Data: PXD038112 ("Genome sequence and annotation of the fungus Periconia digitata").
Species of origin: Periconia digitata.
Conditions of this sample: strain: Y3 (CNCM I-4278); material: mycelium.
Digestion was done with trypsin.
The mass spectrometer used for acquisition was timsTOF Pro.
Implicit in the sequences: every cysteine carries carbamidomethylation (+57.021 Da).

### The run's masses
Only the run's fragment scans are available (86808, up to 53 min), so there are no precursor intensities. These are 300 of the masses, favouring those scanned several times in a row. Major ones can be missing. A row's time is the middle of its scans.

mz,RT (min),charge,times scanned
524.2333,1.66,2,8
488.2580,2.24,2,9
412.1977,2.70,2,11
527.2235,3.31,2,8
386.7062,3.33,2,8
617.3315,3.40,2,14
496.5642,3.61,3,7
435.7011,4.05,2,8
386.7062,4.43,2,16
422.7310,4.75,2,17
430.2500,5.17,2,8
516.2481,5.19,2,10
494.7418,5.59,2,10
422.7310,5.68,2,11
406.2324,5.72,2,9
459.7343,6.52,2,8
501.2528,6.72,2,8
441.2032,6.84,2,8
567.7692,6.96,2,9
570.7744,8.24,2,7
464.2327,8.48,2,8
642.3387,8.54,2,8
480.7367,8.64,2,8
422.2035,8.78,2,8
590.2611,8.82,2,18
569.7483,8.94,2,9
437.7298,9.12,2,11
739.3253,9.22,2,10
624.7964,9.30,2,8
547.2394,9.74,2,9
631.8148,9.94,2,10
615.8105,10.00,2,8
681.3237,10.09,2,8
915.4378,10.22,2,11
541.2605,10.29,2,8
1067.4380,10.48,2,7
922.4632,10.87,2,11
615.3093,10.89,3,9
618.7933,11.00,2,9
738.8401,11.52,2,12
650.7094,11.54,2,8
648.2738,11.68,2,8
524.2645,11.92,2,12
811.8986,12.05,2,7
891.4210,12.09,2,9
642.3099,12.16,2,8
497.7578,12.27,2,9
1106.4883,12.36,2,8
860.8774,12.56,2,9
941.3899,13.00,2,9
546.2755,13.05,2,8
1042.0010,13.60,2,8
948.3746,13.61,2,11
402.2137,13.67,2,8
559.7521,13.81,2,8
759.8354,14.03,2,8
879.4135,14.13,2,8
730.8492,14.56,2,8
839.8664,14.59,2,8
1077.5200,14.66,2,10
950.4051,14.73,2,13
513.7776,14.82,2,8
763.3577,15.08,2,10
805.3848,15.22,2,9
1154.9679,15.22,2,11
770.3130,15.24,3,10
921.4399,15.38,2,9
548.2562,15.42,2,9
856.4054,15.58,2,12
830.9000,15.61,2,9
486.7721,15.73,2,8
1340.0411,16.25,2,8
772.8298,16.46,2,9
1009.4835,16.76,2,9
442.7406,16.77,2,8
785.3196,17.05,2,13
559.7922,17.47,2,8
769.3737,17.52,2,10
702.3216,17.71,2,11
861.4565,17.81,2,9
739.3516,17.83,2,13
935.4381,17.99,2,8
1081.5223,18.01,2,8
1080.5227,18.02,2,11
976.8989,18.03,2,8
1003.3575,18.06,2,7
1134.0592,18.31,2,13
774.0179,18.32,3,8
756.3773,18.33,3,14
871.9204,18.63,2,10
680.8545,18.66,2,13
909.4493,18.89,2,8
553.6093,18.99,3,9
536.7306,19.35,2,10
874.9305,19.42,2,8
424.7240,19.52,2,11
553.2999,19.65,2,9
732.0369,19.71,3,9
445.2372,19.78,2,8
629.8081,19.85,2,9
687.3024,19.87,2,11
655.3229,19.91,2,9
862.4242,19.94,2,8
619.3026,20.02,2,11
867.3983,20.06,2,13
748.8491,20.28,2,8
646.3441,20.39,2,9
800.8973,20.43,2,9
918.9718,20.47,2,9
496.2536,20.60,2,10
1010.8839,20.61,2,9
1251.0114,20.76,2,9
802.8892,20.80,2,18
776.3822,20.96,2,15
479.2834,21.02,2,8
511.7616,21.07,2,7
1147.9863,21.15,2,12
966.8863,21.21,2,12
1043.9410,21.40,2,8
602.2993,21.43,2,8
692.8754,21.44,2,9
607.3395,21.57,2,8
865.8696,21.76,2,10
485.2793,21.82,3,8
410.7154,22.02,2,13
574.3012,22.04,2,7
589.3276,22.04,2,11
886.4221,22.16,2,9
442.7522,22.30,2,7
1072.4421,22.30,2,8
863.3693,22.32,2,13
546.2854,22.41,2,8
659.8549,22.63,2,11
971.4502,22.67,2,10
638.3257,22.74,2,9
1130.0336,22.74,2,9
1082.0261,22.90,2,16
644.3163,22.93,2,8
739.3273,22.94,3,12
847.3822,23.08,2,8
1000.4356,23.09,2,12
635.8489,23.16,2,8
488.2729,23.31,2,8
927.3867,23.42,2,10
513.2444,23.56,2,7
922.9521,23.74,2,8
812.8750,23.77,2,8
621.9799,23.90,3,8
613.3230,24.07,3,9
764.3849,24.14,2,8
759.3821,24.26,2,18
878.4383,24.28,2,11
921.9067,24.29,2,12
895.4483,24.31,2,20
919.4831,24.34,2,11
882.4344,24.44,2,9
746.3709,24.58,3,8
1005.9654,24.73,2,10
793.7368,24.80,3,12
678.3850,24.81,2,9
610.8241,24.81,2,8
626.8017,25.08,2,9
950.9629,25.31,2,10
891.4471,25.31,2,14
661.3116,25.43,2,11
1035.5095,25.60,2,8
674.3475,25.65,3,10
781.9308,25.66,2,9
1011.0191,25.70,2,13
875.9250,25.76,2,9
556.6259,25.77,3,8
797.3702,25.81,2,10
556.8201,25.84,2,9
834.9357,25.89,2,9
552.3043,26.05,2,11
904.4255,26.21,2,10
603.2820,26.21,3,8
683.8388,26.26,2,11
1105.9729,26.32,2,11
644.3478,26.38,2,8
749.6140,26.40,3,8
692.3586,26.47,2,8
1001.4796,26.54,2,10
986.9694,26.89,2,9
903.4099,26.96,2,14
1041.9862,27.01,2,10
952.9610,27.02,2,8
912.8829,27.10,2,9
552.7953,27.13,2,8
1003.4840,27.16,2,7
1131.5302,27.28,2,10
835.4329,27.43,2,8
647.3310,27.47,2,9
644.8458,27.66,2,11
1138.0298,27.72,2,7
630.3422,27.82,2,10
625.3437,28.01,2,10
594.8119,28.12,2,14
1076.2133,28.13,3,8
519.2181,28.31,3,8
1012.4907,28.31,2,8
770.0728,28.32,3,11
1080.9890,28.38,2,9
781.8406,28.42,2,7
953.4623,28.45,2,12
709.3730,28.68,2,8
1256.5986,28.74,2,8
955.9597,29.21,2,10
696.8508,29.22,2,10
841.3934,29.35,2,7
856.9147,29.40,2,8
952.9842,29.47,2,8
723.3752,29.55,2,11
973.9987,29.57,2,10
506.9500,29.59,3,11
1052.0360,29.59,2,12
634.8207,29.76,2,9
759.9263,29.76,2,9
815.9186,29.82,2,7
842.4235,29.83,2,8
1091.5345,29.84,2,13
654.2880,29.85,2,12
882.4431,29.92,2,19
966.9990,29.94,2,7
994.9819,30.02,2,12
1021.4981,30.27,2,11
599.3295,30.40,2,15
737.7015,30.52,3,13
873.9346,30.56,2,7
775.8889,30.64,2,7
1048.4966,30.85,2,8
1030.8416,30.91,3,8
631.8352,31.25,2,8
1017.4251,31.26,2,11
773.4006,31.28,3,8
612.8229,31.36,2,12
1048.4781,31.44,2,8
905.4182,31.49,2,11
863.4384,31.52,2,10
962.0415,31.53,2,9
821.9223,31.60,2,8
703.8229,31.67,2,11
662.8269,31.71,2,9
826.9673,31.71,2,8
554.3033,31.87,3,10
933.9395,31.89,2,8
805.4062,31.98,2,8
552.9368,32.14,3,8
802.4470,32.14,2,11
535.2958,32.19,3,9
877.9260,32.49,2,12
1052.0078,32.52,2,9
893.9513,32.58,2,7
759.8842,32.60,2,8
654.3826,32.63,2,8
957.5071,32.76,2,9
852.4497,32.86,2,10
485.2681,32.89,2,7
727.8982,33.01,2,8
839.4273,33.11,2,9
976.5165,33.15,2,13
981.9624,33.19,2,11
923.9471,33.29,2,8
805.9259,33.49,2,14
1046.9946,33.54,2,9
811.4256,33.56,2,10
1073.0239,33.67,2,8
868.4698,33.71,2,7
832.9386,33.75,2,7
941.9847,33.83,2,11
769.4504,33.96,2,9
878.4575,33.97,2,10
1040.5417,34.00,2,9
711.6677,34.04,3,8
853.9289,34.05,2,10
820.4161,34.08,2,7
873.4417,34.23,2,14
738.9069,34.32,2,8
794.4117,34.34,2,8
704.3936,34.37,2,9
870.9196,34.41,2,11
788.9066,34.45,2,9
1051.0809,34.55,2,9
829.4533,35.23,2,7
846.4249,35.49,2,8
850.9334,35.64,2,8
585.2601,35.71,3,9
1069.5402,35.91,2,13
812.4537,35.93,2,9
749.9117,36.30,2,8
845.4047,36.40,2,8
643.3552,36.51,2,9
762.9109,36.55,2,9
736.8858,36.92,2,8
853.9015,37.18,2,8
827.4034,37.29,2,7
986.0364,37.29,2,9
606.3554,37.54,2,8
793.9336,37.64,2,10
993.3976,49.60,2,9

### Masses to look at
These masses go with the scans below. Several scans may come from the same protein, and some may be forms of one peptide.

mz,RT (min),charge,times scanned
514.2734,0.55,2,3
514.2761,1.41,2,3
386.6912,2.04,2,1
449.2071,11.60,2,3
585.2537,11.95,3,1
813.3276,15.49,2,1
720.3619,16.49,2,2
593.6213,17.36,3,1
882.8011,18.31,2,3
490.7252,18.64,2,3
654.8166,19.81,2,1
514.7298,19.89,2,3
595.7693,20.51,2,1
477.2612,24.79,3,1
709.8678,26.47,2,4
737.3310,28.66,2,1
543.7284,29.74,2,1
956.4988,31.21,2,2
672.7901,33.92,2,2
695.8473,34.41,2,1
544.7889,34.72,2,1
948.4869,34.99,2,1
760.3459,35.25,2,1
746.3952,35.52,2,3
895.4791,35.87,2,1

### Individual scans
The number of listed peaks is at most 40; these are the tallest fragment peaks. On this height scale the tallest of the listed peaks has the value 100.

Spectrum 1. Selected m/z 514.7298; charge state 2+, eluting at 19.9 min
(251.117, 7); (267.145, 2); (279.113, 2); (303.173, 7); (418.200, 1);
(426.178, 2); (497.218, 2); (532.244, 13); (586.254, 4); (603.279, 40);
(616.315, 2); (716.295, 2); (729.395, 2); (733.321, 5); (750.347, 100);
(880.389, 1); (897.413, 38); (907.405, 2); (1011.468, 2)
Assignment: MFFANDQR
Est. probability: 99%
Competing matches: n/a
Protein: Non-histone chromosomal protein 6 (PDIGIT_LOCUS13636, A0A9W4XTV1)
Matched peaks: 303.173 -> y2, 418.200 -> y3, 532.244 -> y4, 603.279 -> y5, 750.347 -> y6, 897.413 -> y7, 279.113 -> b2, 426.178 -> b3, 497.218 -> b4, 586.254 -> y5-NH3, 733.321 -> y6-NH3, 880.389 -> y7-NH3, 251.117 -> a2

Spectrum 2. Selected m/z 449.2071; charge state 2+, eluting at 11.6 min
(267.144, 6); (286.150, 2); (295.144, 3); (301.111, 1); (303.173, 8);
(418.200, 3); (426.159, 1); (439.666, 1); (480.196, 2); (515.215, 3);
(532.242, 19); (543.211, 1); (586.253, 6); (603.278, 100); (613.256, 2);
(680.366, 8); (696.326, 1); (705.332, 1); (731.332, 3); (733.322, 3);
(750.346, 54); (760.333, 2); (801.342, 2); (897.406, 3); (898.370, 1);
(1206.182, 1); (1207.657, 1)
Against scan 1, the neutral mass is about 131.05 Da lighter. The peaks in common include that scan's y2, y3, y4, y5 and y6.
Assignment: FFANDQR
Est. probability: 99%
Competing matches: n/a
Protein: Non-histone chromosomal protein 6 (PDIGIT_LOCUS13636, A0A9W4XTV1)
Matched peaks: 303.173 -> y2, 418.200 -> y3, 532.242 -> y4, 603.278 -> y5, 750.346 -> y6, 295.144 -> b2, 286.150 -> y2-NH3, 515.215 -> y4-NH3, 586.253 -> y5-NH3, 733.322 -> y6-NH3, 267.144 -> a2, 897.406 -> precursor, 301.111 -> AND internal

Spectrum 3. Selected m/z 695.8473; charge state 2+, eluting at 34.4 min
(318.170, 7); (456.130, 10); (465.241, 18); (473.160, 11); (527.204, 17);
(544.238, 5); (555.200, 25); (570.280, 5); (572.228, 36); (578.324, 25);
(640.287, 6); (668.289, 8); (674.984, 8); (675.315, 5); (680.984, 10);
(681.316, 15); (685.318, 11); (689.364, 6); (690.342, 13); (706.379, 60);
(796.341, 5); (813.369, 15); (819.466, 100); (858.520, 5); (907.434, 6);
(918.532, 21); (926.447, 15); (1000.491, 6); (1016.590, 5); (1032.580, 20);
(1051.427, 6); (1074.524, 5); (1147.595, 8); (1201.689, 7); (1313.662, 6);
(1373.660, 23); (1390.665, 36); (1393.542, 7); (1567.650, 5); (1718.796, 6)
Assignment: DGADNVIQIFNGK
Est. probability: 99%
Competing matches: n/a
Protein: RRM domain-containing protein (PDIGIT_LOCUS13754, A0A9W4USC3)
Matched peaks: 318.170 -> y3, 465.241 -> y4, 578.324 -> y5, 706.379 -> y6, 819.466 -> y7, 918.532 -> y8, 1032.580 -> y9, 1147.595 -> y10, 473.160 -> b5, 572.228 -> b6, 685.318 -> b7, 813.369 -> b8, 926.447 -> b9, 689.364 -> y6-NH3, 456.130 -> b5-NH3, 555.200 -> b6-NH3, 668.289 -> b7-NH3, 796.341 -> b8-NH3

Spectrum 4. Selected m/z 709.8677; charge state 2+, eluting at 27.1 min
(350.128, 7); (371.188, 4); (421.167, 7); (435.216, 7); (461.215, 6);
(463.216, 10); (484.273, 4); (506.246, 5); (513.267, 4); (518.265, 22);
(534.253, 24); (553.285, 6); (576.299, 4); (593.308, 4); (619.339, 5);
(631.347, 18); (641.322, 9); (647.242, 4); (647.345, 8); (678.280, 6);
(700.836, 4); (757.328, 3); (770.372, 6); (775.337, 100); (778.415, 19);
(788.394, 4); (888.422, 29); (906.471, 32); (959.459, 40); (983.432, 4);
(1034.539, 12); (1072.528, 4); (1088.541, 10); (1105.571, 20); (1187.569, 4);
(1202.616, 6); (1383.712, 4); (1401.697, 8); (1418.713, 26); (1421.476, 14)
Assignment: EAIAQQFLGSQAR
Est. probability: 99%
Competing matches: n/a
Protein: RRM domain-containing protein (PDIGIT_LOCUS13754, A0A9W4USC3)
Matched peaks: 518.265 -> y5, 631.347 -> y6, 778.415 -> y7, 906.471 -> y8, 1034.539 -> y9, 1105.571 -> y10, 553.285 -> y10^2, 513.267 -> b5, 641.322 -> b6, 788.394 -> b7, 1088.541 -> y10-NH3, 770.372 -> b7-H2O

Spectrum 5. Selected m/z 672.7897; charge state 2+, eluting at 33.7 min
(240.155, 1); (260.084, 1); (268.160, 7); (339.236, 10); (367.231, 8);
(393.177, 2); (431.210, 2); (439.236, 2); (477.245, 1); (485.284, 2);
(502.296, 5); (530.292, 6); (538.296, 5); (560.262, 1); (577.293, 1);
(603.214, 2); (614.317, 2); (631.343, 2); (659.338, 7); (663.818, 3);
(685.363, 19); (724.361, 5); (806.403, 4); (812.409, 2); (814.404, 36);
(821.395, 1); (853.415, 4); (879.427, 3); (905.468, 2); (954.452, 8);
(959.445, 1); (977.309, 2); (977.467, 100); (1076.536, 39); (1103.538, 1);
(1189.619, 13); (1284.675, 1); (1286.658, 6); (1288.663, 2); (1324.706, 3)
Assignment: SGDMTEFLADMK
Est. probability: 90%
Competing matches: n/a
Protein: Elongator complex protein 1 (PDIGIT_LOCUS11435, A0A9W4UNM4)
Matched peaks: 393.177 -> y3, 577.293 -> y5, 724.361 -> y6, 853.415 -> y7, 954.452 -> y8, 260.084 -> b3, 560.262 -> y5-NH3, 603.214 -> b6-H2O
Looks chimeric with: GPLVYEFVTYR/2 at m/z 672.35, with 367.231 -> b4, 530.292 -> b5, 538.296 -> y4, 659.338 -> b6, 685.363 -> y5, 806.403 -> b7, 814.404 -> y6, 905.468 -> b8, 977.467 -> y7, 1076.536 -> y8, 1189.619 -> y9, 1286.658 -> y10

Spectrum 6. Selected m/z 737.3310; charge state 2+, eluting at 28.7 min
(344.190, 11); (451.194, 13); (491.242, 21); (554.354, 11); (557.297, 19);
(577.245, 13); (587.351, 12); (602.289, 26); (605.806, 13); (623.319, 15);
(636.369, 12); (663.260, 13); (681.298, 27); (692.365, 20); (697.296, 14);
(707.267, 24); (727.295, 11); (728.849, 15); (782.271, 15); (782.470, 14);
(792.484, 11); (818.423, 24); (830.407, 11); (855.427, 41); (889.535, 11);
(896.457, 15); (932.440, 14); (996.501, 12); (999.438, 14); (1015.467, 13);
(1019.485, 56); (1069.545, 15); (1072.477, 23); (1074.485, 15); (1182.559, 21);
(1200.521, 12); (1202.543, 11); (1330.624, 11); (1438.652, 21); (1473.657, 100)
Assignment: LCQGCYFADALR
Est. probability: 85%
Competing matches: n/a
Protein: Elongator complex protein 1 (PDIGIT_LOCUS11435, A0A9W4UNM4)
Matched peaks: 692.365 -> y6, 855.427 -> y7, 1015.467 -> y8, 1072.477 -> y9, 1182.559 -> y10-H2O, 1473.657 -> precursor

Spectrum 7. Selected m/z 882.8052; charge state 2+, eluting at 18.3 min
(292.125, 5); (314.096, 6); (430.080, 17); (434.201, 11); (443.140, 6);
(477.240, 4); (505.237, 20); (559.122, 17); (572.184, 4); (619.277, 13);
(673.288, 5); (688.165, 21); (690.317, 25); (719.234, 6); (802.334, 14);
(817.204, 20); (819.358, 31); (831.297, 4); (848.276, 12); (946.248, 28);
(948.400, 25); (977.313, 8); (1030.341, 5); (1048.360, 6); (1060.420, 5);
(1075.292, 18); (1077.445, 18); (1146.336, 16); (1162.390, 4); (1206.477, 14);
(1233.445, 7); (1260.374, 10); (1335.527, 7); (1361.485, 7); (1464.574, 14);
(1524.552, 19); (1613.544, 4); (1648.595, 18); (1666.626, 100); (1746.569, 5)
Assignment: AAYQANAEEEEEES(+79.97)D
Est. probability: 95%
Competing matches: n/a
Protein: Non-histone chromosomal protein 6 (PDIGIT_LOCUS13636, A0A9W4XTV1)
Matched peaks: 430.080 -> y3, 559.122 -> y4, 688.165 -> y5, 817.204 -> y6, 946.248 -> y7, 1075.292 -> y8, 1146.336 -> y9, 1260.374 -> y10, 434.201 -> b4, 505.237 -> b5, 619.277 -> b6, 690.317 -> b7, 819.358 -> b8, 948.400 -> b9, 1077.445 -> b10, 1206.477 -> b11, 1335.527 -> b12, 1464.574 -> b13, 719.234 -> y6-H3PO4, 848.276 -> y7-H3PO4, 977.313 -> y8-H3PO4, 1048.360 -> y9-H3PO4, 1162.390 -> y10-H3PO4, 1233.445 -> y11-H3PO4, 1361.485 -> y12-H3PO4, 1524.552 -> y13-H3PO4, 673.288 -> b7-NH3, 802.334 -> b8-NH3, 1060.420 -> b10-NH3, 1613.544 -> b14-H2O, 477.240 -> a5, 292.125 -> YQ internal

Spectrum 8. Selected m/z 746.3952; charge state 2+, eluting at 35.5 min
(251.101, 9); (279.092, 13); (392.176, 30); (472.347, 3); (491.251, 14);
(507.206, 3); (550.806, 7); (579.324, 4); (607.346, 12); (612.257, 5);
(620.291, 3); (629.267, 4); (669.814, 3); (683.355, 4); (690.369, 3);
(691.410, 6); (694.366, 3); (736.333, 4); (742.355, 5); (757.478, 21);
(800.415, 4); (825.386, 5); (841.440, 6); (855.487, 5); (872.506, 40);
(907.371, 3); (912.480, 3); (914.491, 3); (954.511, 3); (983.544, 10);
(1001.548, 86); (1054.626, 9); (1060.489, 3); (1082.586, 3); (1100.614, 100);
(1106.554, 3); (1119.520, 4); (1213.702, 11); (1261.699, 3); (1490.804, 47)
Assignment: DYIVEDGDIVLIK
Est. probability: 99%
Competing matches: n/a
Protein: Obg-like ATPase 1 (PDIGIT_LOCUS957, A0A9W4U200)
Matched peaks: 472.347 -> y4, 757.478 -> y7, 872.506 -> y8, 1001.548 -> y9, 1100.614 -> y10, 550.806 -> y10^2, 1213.702 -> y11, 607.346 -> y11^2, 279.092 -> b2, 392.176 -> b3, 491.251 -> b4, 620.291 -> b5, 907.371 -> b8, 1119.520 -> b10, 855.487 -> y8-NH3, 983.544 -> y9-H2O, 251.101 -> a2

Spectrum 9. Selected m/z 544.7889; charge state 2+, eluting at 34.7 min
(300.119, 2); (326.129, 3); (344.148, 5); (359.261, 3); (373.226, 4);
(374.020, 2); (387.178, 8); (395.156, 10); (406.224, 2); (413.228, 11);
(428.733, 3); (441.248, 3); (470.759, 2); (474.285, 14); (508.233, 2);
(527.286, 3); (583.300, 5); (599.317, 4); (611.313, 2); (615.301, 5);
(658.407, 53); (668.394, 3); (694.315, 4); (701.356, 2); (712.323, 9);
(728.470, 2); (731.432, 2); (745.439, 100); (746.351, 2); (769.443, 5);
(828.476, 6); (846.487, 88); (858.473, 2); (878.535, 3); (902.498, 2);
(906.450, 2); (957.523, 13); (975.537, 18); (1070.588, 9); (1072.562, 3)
Assignment: (+42.01)-AETSLADIVK
Est. probability: 99%
Competing matches: n/a
Protein: RRM domain-containing protein (PDIGIT_LOCUS13754, A0A9W4USC3)
Matched peaks: 359.261 -> y3, 474.285 -> y4, 658.407 -> y6, 745.439 -> y7, 373.226 -> y7^2, 846.487 -> y8, 975.537 -> y9, 344.148 -> b3, 615.301 -> b6, 828.476 -> y8-H2O, 957.523 -> y9-H2O, 326.129 -> b3-H2O, 712.323 -> b7-H2O

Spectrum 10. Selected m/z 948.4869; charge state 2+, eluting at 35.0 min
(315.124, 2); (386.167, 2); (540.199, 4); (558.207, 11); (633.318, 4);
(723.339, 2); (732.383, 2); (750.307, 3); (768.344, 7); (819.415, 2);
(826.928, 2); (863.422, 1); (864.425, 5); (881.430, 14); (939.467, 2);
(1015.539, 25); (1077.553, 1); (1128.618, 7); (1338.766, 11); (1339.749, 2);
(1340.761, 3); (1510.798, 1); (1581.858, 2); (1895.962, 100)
Assignment: ENAAGDPILPVSVSLEER
Est. probability: 90%
Competing matches: n/a
Protein: Obg-like ATPase 1 (PDIGIT_LOCUS957, A0A9W4U200)
Matched peaks: 633.318 -> y5, 732.383 -> y6, 819.415 -> y7, 1015.539 -> y9, 1128.618 -> y10, 1338.766 -> y12, 1510.798 -> y14, 1581.858 -> y15, 826.928 -> y16^2, 315.124 -> b3, 386.167 -> b4, 558.207 -> b6, 768.344 -> b8, 881.430 -> b9, 1077.553 -> b11, 540.199 -> b6-H2O, 863.422 -> b9-H2O, 939.467 -> precursor-H2O^2, 1895.962 -> precursor

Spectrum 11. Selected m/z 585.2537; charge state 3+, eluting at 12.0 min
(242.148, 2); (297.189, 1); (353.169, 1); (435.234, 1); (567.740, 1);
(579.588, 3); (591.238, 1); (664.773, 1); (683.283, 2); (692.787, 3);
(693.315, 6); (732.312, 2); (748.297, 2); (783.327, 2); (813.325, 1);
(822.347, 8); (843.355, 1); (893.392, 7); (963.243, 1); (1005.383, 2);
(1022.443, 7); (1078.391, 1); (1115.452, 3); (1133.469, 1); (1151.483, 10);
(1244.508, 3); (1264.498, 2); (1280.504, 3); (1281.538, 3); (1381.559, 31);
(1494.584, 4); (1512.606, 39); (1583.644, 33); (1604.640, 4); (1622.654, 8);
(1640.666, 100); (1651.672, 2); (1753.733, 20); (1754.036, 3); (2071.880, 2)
Assignment: LGAMTEEEAEEECKK
Est. probability: 99%
Competing matches: n/a
Protein: Obg-like ATPase 1 (PDIGIT_LOCUS957, A0A9W4U200)
Matched peaks: 435.234 -> y3, 693.315 -> y5, 822.347 -> y6, 893.392 -> y7, 1022.443 -> y8, 1151.483 -> y9, 1280.504 -> y10, 1381.559 -> y11, 1512.606 -> y12, 1583.644 -> y13, 1640.666 -> y14, 242.148 -> b3, 732.312 -> b7, 1133.469 -> y9-H2O, 567.740 -> y9-NH3^2, 1494.584 -> y12-H2O, 748.297 -> y12-NH3^2, 783.327 -> y13-H2O^2, 1622.654 -> y14-H2O, 843.355 -> b8-H2O, 579.588 -> precursor-NH3^3

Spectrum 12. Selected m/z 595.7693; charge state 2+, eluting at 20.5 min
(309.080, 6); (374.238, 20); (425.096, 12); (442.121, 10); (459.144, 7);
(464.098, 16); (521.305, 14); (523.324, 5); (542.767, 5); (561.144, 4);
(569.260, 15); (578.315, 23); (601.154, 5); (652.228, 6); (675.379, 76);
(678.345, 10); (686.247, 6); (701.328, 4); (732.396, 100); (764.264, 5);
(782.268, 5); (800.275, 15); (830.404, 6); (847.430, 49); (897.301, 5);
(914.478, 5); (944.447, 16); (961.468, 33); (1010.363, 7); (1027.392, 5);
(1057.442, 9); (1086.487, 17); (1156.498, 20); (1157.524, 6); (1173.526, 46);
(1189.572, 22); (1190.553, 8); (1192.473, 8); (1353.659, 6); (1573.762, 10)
Assignment: DNNDGPGFNIK
Est. probability: 99%
Competing matches: n/a
Protein: RRM domain-containing protein (PDIGIT_LOCUS13754, A0A9W4USC3)
Matched peaks: 374.238 -> y3, 521.305 -> y4, 675.379 -> y6, 732.396 -> y7, 847.430 -> y8, 961.468 -> y9, 459.144 -> b4, 830.404 -> y8-NH3, 944.447 -> y9-NH3, 442.121 -> b4-NH3, 652.228 -> b7-H2O, 800.275 -> b8-NH3

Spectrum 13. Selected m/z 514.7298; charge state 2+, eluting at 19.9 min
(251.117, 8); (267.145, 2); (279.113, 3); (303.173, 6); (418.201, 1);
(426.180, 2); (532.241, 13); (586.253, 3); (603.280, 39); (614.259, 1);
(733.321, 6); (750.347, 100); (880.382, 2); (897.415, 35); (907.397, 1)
The same precursor as scan 1 and at about the same time. Recurring here: that scan's b2, b3, y2, y3, y4, y5, y6 and y7.
Assignment: MFFANDQR
Est. probability: 99%
Competing matches: n/a
Protein: Non-histone chromosomal protein 6 (PDIGIT_LOCUS13636, A0A9W4XTV1)
Matched peaks: 303.173 -> y2, 418.201 -> y3, 532.241 -> y4, 603.280 -> y5, 750.347 -> y6, 897.415 -> y7, 279.113 -> b2, 426.180 -> b3, 586.253 -> y5-NH3, 733.321 -> y6-NH3, 880.382 -> y7-NH3, 251.117 -> a2

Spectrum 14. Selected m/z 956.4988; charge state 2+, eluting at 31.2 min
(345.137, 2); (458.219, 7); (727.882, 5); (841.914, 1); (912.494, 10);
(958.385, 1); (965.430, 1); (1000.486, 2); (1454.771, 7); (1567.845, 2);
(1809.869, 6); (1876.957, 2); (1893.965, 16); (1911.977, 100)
Assignment: QTDLPSGTSIPTLEEPVK
Est. probability: 60%
Competing matches: n/a
Protein: ATP-dependent RNA helicase (PDIGIT_LOCUS15510, A0A9W4XVG4), if the peptide is right
Matched peaks: 912.494 -> y8, 1454.771 -> y14, 727.882 -> y14^2, 1567.845 -> y15, 345.137 -> b3, 458.219 -> b4, 1000.486 -> b10, 1911.977 -> precursor

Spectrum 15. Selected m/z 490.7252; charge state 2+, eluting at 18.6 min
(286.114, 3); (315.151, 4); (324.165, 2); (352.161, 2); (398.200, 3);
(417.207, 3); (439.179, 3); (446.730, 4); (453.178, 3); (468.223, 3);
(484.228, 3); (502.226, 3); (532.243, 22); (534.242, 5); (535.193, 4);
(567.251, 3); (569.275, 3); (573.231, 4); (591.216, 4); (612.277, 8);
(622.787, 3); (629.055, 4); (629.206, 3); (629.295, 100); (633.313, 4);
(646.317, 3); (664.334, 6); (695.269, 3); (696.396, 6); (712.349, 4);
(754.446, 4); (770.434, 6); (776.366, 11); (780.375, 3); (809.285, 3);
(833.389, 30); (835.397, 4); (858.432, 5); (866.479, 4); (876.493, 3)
Assignment: FGFPDNQR
Est. probability: 98%
Competing matches: n/a
Protein: RRM domain-containing protein (PDIGIT_LOCUS13754, A0A9W4USC3)
Matched peaks: 532.243 -> y4, 629.295 -> y5, 315.151 -> y5^2, 776.366 -> y6, 833.389 -> y7, 417.207 -> y7^2, 352.161 -> b3, 612.277 -> y5-NH3, 324.165 -> a3

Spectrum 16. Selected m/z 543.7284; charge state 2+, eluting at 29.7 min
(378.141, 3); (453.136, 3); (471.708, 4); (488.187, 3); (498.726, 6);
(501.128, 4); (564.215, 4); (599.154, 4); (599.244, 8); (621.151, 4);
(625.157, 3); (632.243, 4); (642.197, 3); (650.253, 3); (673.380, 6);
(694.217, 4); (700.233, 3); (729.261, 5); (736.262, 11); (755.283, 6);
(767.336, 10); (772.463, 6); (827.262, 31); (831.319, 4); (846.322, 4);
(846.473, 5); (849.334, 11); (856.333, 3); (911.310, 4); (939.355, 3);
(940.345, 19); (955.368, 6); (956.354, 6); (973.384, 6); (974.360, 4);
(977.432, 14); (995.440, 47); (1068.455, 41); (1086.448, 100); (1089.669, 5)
Assignment: unknown

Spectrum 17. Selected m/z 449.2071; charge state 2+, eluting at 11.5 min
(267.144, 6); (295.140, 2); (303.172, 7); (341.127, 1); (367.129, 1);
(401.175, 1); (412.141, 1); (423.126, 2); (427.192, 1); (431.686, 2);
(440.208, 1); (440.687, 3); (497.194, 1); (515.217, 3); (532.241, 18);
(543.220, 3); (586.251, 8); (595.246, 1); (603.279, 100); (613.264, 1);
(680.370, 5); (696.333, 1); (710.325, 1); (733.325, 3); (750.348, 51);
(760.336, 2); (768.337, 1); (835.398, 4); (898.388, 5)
Same precursor as scan 2 and at about the same time. Shared peaks include scan 2's b2, y2, y4, y5 and y6.
Assignment: FFANDQR
Est. probability: 98%
Competing matches: n/a
Protein: Non-histone chromosomal protein 6 (PDIGIT_LOCUS13636, A0A9W4XTV1)
Matched peaks: 303.172 -> y2, 532.241 -> y4, 603.279 -> y5, 750.348 -> y6, 295.140 -> b2, 595.246 -> b5, 401.175 -> y3-NH3, 515.217 -> y4-NH3, 586.251 -> y5-NH3, 733.325 -> y6-NH3, 267.144 -> a2, 440.208 -> precursor-H2O^2

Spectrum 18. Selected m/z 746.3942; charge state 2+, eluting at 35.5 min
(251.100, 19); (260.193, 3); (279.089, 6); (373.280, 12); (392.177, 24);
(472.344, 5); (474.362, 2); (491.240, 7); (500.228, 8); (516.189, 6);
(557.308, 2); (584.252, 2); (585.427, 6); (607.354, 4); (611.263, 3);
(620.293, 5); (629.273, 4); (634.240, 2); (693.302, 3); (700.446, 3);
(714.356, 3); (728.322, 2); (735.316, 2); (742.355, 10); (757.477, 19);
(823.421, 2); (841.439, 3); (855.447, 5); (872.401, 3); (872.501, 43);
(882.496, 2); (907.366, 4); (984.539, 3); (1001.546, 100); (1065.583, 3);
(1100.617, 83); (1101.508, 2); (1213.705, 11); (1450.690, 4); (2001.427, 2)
The same precursor as scan 8 and at about the same time. Shared peaks include scan 8's b8, y4, y7, y8, y9, y10, y11 and y11^2.
Assignment: DYIVEDGDIVLIK
Est. probability: 99%
Competing matches: n/a
Protein: Obg-like ATPase 1 (PDIGIT_LOCUS957, A0A9W4U200)
Matched peaks: 260.193 -> y2, 373.280 -> y3, 472.344 -> y4, 585.427 -> y5, 700.446 -> y6, 757.477 -> y7, 872.501 -> y8, 1001.546 -> y9, 1100.617 -> y10, 1213.705 -> y11, 607.354 -> y11^2, 392.177 -> b3, 491.240 -> b4, 620.293 -> b5, 735.316 -> b6, 907.366 -> b8, 984.539 -> y9-NH3, 1101.508 -> b10-H2O, 251.100 -> a2

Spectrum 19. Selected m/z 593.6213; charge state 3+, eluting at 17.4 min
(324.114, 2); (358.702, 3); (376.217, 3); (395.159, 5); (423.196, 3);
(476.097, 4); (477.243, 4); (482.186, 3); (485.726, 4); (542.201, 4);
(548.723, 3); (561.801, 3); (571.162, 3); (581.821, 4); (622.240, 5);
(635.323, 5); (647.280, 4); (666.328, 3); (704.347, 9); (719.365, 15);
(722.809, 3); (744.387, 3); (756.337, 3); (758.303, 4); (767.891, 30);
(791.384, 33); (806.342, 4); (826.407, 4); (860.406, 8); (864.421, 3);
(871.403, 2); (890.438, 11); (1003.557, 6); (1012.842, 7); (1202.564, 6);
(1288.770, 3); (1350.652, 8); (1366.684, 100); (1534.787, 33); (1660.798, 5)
Assignment: EDPAPEHLVSNGSAEVK
Est. probability: 90%
Competing matches: n/a
Protein: ATP-dependent RNA helicase (PDIGIT_LOCUS15510, A0A9W4XVG4)
Matched peaks: 704.347 -> y7, 791.384 -> y8, 890.438 -> y9, 635.323 -> y12^2, 1366.684 -> y13, 719.365 -> y14^2, 1534.787 -> y15, 767.891 -> y15^2, 561.801 -> y11-H2O^2, 324.114 -> b3-H2O, 395.159 -> b4-H2O, 758.303 -> b7-H2O, 871.403 -> b8-H2O, 485.726 -> b9-H2O^2, 477.243 -> PEHL internal

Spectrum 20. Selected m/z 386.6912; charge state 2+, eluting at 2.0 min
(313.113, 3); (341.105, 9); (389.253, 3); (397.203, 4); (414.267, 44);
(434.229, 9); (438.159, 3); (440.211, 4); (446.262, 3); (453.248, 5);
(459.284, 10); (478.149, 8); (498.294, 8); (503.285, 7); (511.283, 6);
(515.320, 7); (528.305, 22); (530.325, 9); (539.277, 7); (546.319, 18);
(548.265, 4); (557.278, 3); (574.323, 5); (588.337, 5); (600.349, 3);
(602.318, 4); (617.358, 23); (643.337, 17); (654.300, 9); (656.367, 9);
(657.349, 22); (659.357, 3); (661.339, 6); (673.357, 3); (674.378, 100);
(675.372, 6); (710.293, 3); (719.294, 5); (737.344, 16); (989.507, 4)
Assignment: EDNPGIK
Est. probability: 75%
Competing matches: n/a
Protein: Non-histone chromosomal protein 6 (PDIGIT_LOCUS13636, A0A9W4XTV1), if the peptide is right
Matched peaks: 414.267 -> y4, 528.305 -> y5, 643.337 -> y6, 511.283 -> y5-NH3, 341.105 -> b3-H2O, 438.159 -> b4-H2O

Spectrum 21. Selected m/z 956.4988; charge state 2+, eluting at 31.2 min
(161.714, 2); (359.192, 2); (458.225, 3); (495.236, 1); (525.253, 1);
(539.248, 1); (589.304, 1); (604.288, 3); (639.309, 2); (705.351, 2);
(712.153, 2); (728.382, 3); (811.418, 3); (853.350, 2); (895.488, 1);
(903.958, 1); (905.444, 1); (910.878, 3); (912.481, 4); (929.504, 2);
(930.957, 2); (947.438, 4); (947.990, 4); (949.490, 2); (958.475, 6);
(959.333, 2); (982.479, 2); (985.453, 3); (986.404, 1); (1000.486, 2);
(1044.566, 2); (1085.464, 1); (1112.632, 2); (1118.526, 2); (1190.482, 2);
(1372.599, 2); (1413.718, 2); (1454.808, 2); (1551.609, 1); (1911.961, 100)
Assignment: QTDLPSGTSIPTLEEPVK
Est. probability: 60%
Competing matches: n/a
Protein: ATP-dependent RNA helicase (PDIGIT_LOCUS15510, A0A9W4XVG4), if the peptide is right
Matched peaks: 1112.632 -> y10, 458.225 -> b4, 1000.486 -> b10, 895.488 -> y8-NH3, 982.479 -> b10-H2O, 947.990 -> precursor-NH3^2

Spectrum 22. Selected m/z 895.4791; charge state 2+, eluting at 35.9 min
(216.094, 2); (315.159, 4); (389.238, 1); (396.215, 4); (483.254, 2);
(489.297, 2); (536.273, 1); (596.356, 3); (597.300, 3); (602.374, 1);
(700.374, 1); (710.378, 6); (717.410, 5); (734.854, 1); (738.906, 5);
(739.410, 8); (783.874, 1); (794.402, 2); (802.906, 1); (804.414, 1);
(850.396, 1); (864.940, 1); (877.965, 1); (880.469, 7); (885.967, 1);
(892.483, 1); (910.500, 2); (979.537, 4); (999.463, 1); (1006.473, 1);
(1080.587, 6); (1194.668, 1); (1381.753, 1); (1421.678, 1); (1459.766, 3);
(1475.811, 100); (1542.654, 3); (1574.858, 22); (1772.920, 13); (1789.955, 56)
Assignment: SQVPANLTVYDIAGLTK
Est. probability: 99%
Competing matches: n/a
Protein: Obg-like ATPase 1 (PDIGIT_LOCUS957, A0A9W4U200)
Matched peaks: 489.297 -> y5, 602.374 -> y6, 717.410 -> y7, 880.469 -> y8, 979.537 -> y9, 1080.587 -> y10, 1475.811 -> y14, 1574.858 -> y15, 216.094 -> b2, 315.159 -> b3, 483.254 -> b5, 597.300 -> b6, 710.378 -> b7, 910.500 -> b9, 700.374 -> y7-NH3, 794.402 -> b8-NH3, 892.483 -> b9-H2O, 1789.955 -> precursor

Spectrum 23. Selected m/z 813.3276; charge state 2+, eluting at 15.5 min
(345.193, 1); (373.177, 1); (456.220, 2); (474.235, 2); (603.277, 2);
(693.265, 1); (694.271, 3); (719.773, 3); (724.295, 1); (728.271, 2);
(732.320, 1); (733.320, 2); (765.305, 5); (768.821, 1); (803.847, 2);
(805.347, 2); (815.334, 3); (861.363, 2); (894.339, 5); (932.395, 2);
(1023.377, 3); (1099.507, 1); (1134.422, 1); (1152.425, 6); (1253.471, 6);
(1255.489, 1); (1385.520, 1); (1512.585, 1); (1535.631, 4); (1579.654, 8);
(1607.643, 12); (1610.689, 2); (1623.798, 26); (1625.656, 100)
Relative to scan 11, the neutral mass is about 128.10 Da lighter. Recurring here: scan 11's b7. Moved by the same mass: that scan's y7 to 765.305 (y6 here), y8 to 894.339 (y7 here), y9 to 1023.377 (y8 here), y10 to 1152.425 (y9 here), y11 to 1253.471 (y10 here).
Assignment: LGAMTEEEAEEECK
Est. probability: 99%
Competing matches: n/a
Protein: Obg-like ATPase 1 (PDIGIT_LOCUS957, A0A9W4U200)
Matched peaks: 694.271 -> y5, 765.305 -> y6, 894.339 -> y7, 1023.377 -> y8, 1152.425 -> y9, 1253.471 -> y10, 728.271 -> y12^2, 1512.585 -> y13, 474.235 -> b5, 603.277 -> b6, 732.320 -> b7, 861.363 -> b8, 932.395 -> b9, 1134.422 -> y9-H2O, 719.773 -> y12-NH3^2, 456.220 -> b5-H2O, 1625.656 -> precursor

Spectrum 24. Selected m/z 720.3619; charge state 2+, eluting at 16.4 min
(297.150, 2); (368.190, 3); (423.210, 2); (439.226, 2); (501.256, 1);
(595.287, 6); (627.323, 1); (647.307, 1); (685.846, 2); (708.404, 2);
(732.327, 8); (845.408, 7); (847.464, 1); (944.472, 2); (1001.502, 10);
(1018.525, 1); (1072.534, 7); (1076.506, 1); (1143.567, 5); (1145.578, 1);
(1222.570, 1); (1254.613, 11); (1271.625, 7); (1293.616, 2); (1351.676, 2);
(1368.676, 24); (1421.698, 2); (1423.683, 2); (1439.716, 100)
Assignment: APQAAGVIHGDFEK
Est. probability: 99%
Competing matches: n/a
Protein: Obg-like ATPase 1 (PDIGIT_LOCUS957, A0A9W4U200)
Matched peaks: 732.327 -> y6, 845.408 -> y7, 423.210 -> y7^2, 944.472 -> y8, 1001.502 -> y9, 501.256 -> y9^2, 1072.534 -> y10, 1143.567 -> y11, 1271.625 -> y12, 1368.676 -> y13, 297.150 -> b3, 368.190 -> b4, 439.226 -> b5, 708.404 -> b8, 1293.616 -> b13, 647.307 -> b13^2, 1254.613 -> y12-NH3, 627.323 -> y12-H2O^2, 1351.676 -> y13-NH3, 1439.716 -> precursor

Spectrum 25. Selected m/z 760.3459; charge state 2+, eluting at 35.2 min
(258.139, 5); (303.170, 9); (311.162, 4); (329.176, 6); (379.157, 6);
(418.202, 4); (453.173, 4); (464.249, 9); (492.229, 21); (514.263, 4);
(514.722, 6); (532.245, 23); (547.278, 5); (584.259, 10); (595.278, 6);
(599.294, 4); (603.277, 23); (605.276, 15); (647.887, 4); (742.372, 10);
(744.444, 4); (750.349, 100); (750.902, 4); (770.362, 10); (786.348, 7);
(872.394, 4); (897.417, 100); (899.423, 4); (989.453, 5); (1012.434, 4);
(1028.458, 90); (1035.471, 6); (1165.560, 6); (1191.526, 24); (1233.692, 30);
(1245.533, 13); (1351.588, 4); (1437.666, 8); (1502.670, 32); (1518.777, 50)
Relative to scan 1, the neutral mass is about 491.23 Da heavier. The peaks in common include that scan's y3, y4, y5, y6 and y7.
Assignment: GLSAYMFFANDQR
Est. probability: 99%
Competing matches: n/a
Protein: Non-histone chromosomal protein 6 (PDIGIT_LOCUS13636, A0A9W4XTV1)
Matched peaks: 418.202 -> y3, 532.245 -> y4, 603.277 -> y5, 750.349 -> y6, 897.417 -> y7, 1028.458 -> y8, 1191.526 -> y9, 1245.533 -> y10-NH3, 605.276 -> b6-H2O

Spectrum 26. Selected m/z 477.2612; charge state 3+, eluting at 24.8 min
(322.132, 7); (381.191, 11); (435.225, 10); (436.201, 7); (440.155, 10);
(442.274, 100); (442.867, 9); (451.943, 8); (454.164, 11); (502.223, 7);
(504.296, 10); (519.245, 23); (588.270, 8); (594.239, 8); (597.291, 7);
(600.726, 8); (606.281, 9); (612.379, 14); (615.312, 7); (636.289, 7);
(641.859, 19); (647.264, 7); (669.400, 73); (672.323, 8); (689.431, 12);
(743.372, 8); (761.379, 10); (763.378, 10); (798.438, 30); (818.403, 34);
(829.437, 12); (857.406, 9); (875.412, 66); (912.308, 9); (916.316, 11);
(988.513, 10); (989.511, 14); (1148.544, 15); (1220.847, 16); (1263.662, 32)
Assignment: FKDQIEGGLPLGR
Est. probability: 99%
Competing matches: n/a
Protein: NAD(P)-binding protein (PDIGIT_LOCUS15729, A0A9W4UX38)
Matched peaks: 442.274 -> y4, 612.379 -> y6, 669.400 -> y7, 798.438 -> y8, 641.859 -> y12^2, 519.245 -> b4, 761.379 -> b6, 381.191 -> b6^2, 818.403 -> b7, 875.412 -> b8, 988.513 -> b9, 502.223 -> b4-NH3, 615.312 -> b5-NH3, 743.372 -> b6-H2O, 857.406 -> b8-H2O

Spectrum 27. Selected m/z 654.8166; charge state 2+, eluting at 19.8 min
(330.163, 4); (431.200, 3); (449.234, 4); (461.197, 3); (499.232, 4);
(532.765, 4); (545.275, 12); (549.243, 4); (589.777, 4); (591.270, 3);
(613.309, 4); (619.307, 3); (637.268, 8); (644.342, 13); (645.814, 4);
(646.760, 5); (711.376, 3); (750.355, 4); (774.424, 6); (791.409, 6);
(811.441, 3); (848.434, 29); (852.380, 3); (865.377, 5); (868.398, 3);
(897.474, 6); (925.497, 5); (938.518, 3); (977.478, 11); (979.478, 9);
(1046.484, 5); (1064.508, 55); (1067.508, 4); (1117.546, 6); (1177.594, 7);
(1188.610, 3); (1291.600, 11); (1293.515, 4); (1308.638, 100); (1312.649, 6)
Assignment: MISEGFVQNGAR
Est. probability: 99%
Competing matches: n/a
Protein: NAD(P)-binding protein (PDIGIT_LOCUS15729, A0A9W4UX38)
Matched peaks: 545.275 -> y5, 644.342 -> y6, 791.409 -> y7, 848.434 -> y8, 977.478 -> y9, 1064.508 -> y10, 532.765 -> y10^2, 1177.594 -> y11, 1046.484 -> y10-H2O, 645.814 -> precursor-H2O^2, 1308.638 -> precursor, 330.163 -> ISE internal

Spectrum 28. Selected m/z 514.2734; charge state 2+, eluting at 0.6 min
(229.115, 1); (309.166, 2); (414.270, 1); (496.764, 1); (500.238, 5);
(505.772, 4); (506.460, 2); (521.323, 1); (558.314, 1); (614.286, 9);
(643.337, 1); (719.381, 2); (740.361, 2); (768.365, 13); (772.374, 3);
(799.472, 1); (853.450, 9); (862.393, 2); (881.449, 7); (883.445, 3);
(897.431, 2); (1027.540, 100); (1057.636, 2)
Assignment: VREDNPGIK
Est. probability: 99%
Competing matches: n/a
Protein: Non-histone chromosomal protein 6 (PDIGIT_LOCUS13636, A0A9W4XTV1)
Matched peaks: 414.270 -> y4, 643.337 -> y6, 772.374 -> y7, 500.238 -> b4, 614.286 -> b5, 768.365 -> b7, 881.449 -> b8, 740.361 -> a7, 853.450 -> a8, 505.772 -> precursor-NH3^2

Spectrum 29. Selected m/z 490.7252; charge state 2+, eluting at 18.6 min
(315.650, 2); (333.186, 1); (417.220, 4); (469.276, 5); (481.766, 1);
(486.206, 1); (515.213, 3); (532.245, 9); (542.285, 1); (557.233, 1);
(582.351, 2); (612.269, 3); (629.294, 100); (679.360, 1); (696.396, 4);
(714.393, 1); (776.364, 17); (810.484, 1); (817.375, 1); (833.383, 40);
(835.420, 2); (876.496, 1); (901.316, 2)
Same precursor as scan 15 and at about the same time. Recurring here: scan 15's y4, y5, y6 and y7.
Assignment: FGFPDNQR
Est. probability: 99%
Competing matches: n/a
Protein: RRM domain-containing protein (PDIGIT_LOCUS13754, A0A9W4USC3)
Matched peaks: 417.220 -> y3, 532.245 -> y4, 629.294 -> y5, 776.364 -> y6, 833.383 -> y7, 515.213 -> y4-NH3, 612.269 -> y5-NH3

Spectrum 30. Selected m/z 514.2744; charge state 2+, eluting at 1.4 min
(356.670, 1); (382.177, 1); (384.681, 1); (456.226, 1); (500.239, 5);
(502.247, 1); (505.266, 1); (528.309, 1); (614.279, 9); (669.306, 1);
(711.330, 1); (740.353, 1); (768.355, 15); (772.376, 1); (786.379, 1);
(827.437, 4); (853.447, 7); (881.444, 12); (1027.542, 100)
The same precursor as scan 28. The peaks in common include that scan's b4, b5, b7, b8 and y7.
Assignment: VREDNPGIK
Est. probability: 99%
Competing matches: n/a
Protein: Non-histone chromosomal protein 6 (PDIGIT_LOCUS13636, A0A9W4XTV1)
Matched peaks: 528.309 -> y5, 772.376 -> y7, 500.239 -> b4, 614.279 -> b5, 711.330 -> b6, 768.355 -> b7, 384.681 -> b7^2, 881.444 -> b8, 456.226 -> y8-NH3^2, 853.447 -> a8, 505.266 -> precursor-H2O^2, 1027.542 -> precursor

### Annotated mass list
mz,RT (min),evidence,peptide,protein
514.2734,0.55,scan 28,VREDNPGIK,Non-histone chromosomal protein 6 (A0A9W4XTV1)
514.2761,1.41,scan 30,VREDNPGIK,Non-histone chromosomal protein 6 (A0A9W4XTV1)
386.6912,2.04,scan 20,EDNPGIK (uncertain),"Non-histone chromosomal protein 6 (A0A9W4XTV1), if the peptide is right"
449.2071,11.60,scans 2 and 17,FFANDQR,Non-histone chromosomal protein 6 (A0A9W4XTV1)
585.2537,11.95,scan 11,LGAMTEEEAEEECKK,Obg-like ATPase 1 (A0A9W4U200)
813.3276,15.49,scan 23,LGAMTEEEAEEECK,Obg-like ATPase 1 (A0A9W4U200)
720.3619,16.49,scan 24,APQAAGVIHGDFEK,Obg-like ATPase 1 (A0A9W4U200)
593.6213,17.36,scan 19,EDPAPEHLVSNGSAEVK,ATP-dependent RNA helicase (A0A9W4XVG4)
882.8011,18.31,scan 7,AAYQANAEEEEEES(+79.97)D,Non-histone chromosomal protein 6 (A0A9W4XTV1)
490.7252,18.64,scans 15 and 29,FGFPDNQR,RRM domain-containing protein (A0A9W4USC3)
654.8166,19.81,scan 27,MISEGFVQNGAR,NAD(P)-binding protein (A0A9W4UX38)
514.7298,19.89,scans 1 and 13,MFFANDQR,Non-histone chromosomal protein 6 (A0A9W4XTV1)
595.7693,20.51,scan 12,DNNDGPGFNIK,RRM domain-containing protein (A0A9W4USC3)
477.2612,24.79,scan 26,FKDQIEGGLPLGR,NAD(P)-binding protein (A0A9W4UX38)
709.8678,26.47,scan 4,EAIAQQFLGSQAR,RRM domain-containing protein (A0A9W4USC3)
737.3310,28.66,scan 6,LCQGCYFADALR,Elongator complex protein 1 (A0A9W4UNM4)
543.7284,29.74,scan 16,unknown,-
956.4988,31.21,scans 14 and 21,QTDLPSGTSIPTLEEPVK (uncertain),"ATP-dependent RNA helicase (A0A9W4XVG4), if the peptide is right"
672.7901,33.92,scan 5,SGDMTEFLADMK,Elongator complex protein 1 (A0A9W4UNM4)
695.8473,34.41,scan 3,DGADNVIQIFNGK,RRM domain-containing protein (A0A9W4USC3)
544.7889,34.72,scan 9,(+42.01)-AETSLADIVK,RRM domain-containing protein (A0A9W4USC3)
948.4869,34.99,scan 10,ENAAGDPILPVSVSLEER,Obg-like ATPase 1 (A0A9W4U200)
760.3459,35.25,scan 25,GLSAYMFFANDQR,Non-histone chromosomal protein 6 (A0A9W4XTV1)
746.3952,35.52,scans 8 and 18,DYIVEDGDIVLIK,Obg-like ATPase 1 (A0A9W4U200)
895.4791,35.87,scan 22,SQVPANLTVYDIAGLTK,Obg-like ATPase 1 (A0A9W4U200)

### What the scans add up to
- Scans 1, 2, 7, 13, 17, 25, 28 and 30: 5 peptides of Non-histone chromosomal protein 6 (PDIGIT_LOCUS13636, A0A9W4XTV1). These scans cover residues 74-86, 89-97 and 136-150 of its 150 residues. Scan 20 may belong here too.
- Scans 3, 4, 9, 12, 15 and 29: 5 peptides of RRM domain-containing protein (PDIGIT_LOCUS13754, A0A9W4USC3). These scans cover residues 2-11, 20-32, 128-138, 196-208 and 260-267 of its 277 residues.
- Scans 5 and 6: 2 peptides of Elongator complex protein 1 (PDIGIT_LOCUS11435, A0A9W4UNM4). These scans cover residues 1048-1059 and 1082-1093 of its 1306 residues.
- Scans 8, 10, 11, 18, 22, 23 and 24: 6 peptides of Obg-like ATPase 1 (PDIGIT_LOCUS957, A0A9W4U200). These scans cover residues 222-238, 417-449, 491-504 and 538-550 of its 556 residues.
- Scans 26 and 27: 2 peptides of NAD(P)-binding protein (PDIGIT_LOCUS15729, A0A9W4UX38). These scans cover residues 26-37 and 212-224 of its 263 residues.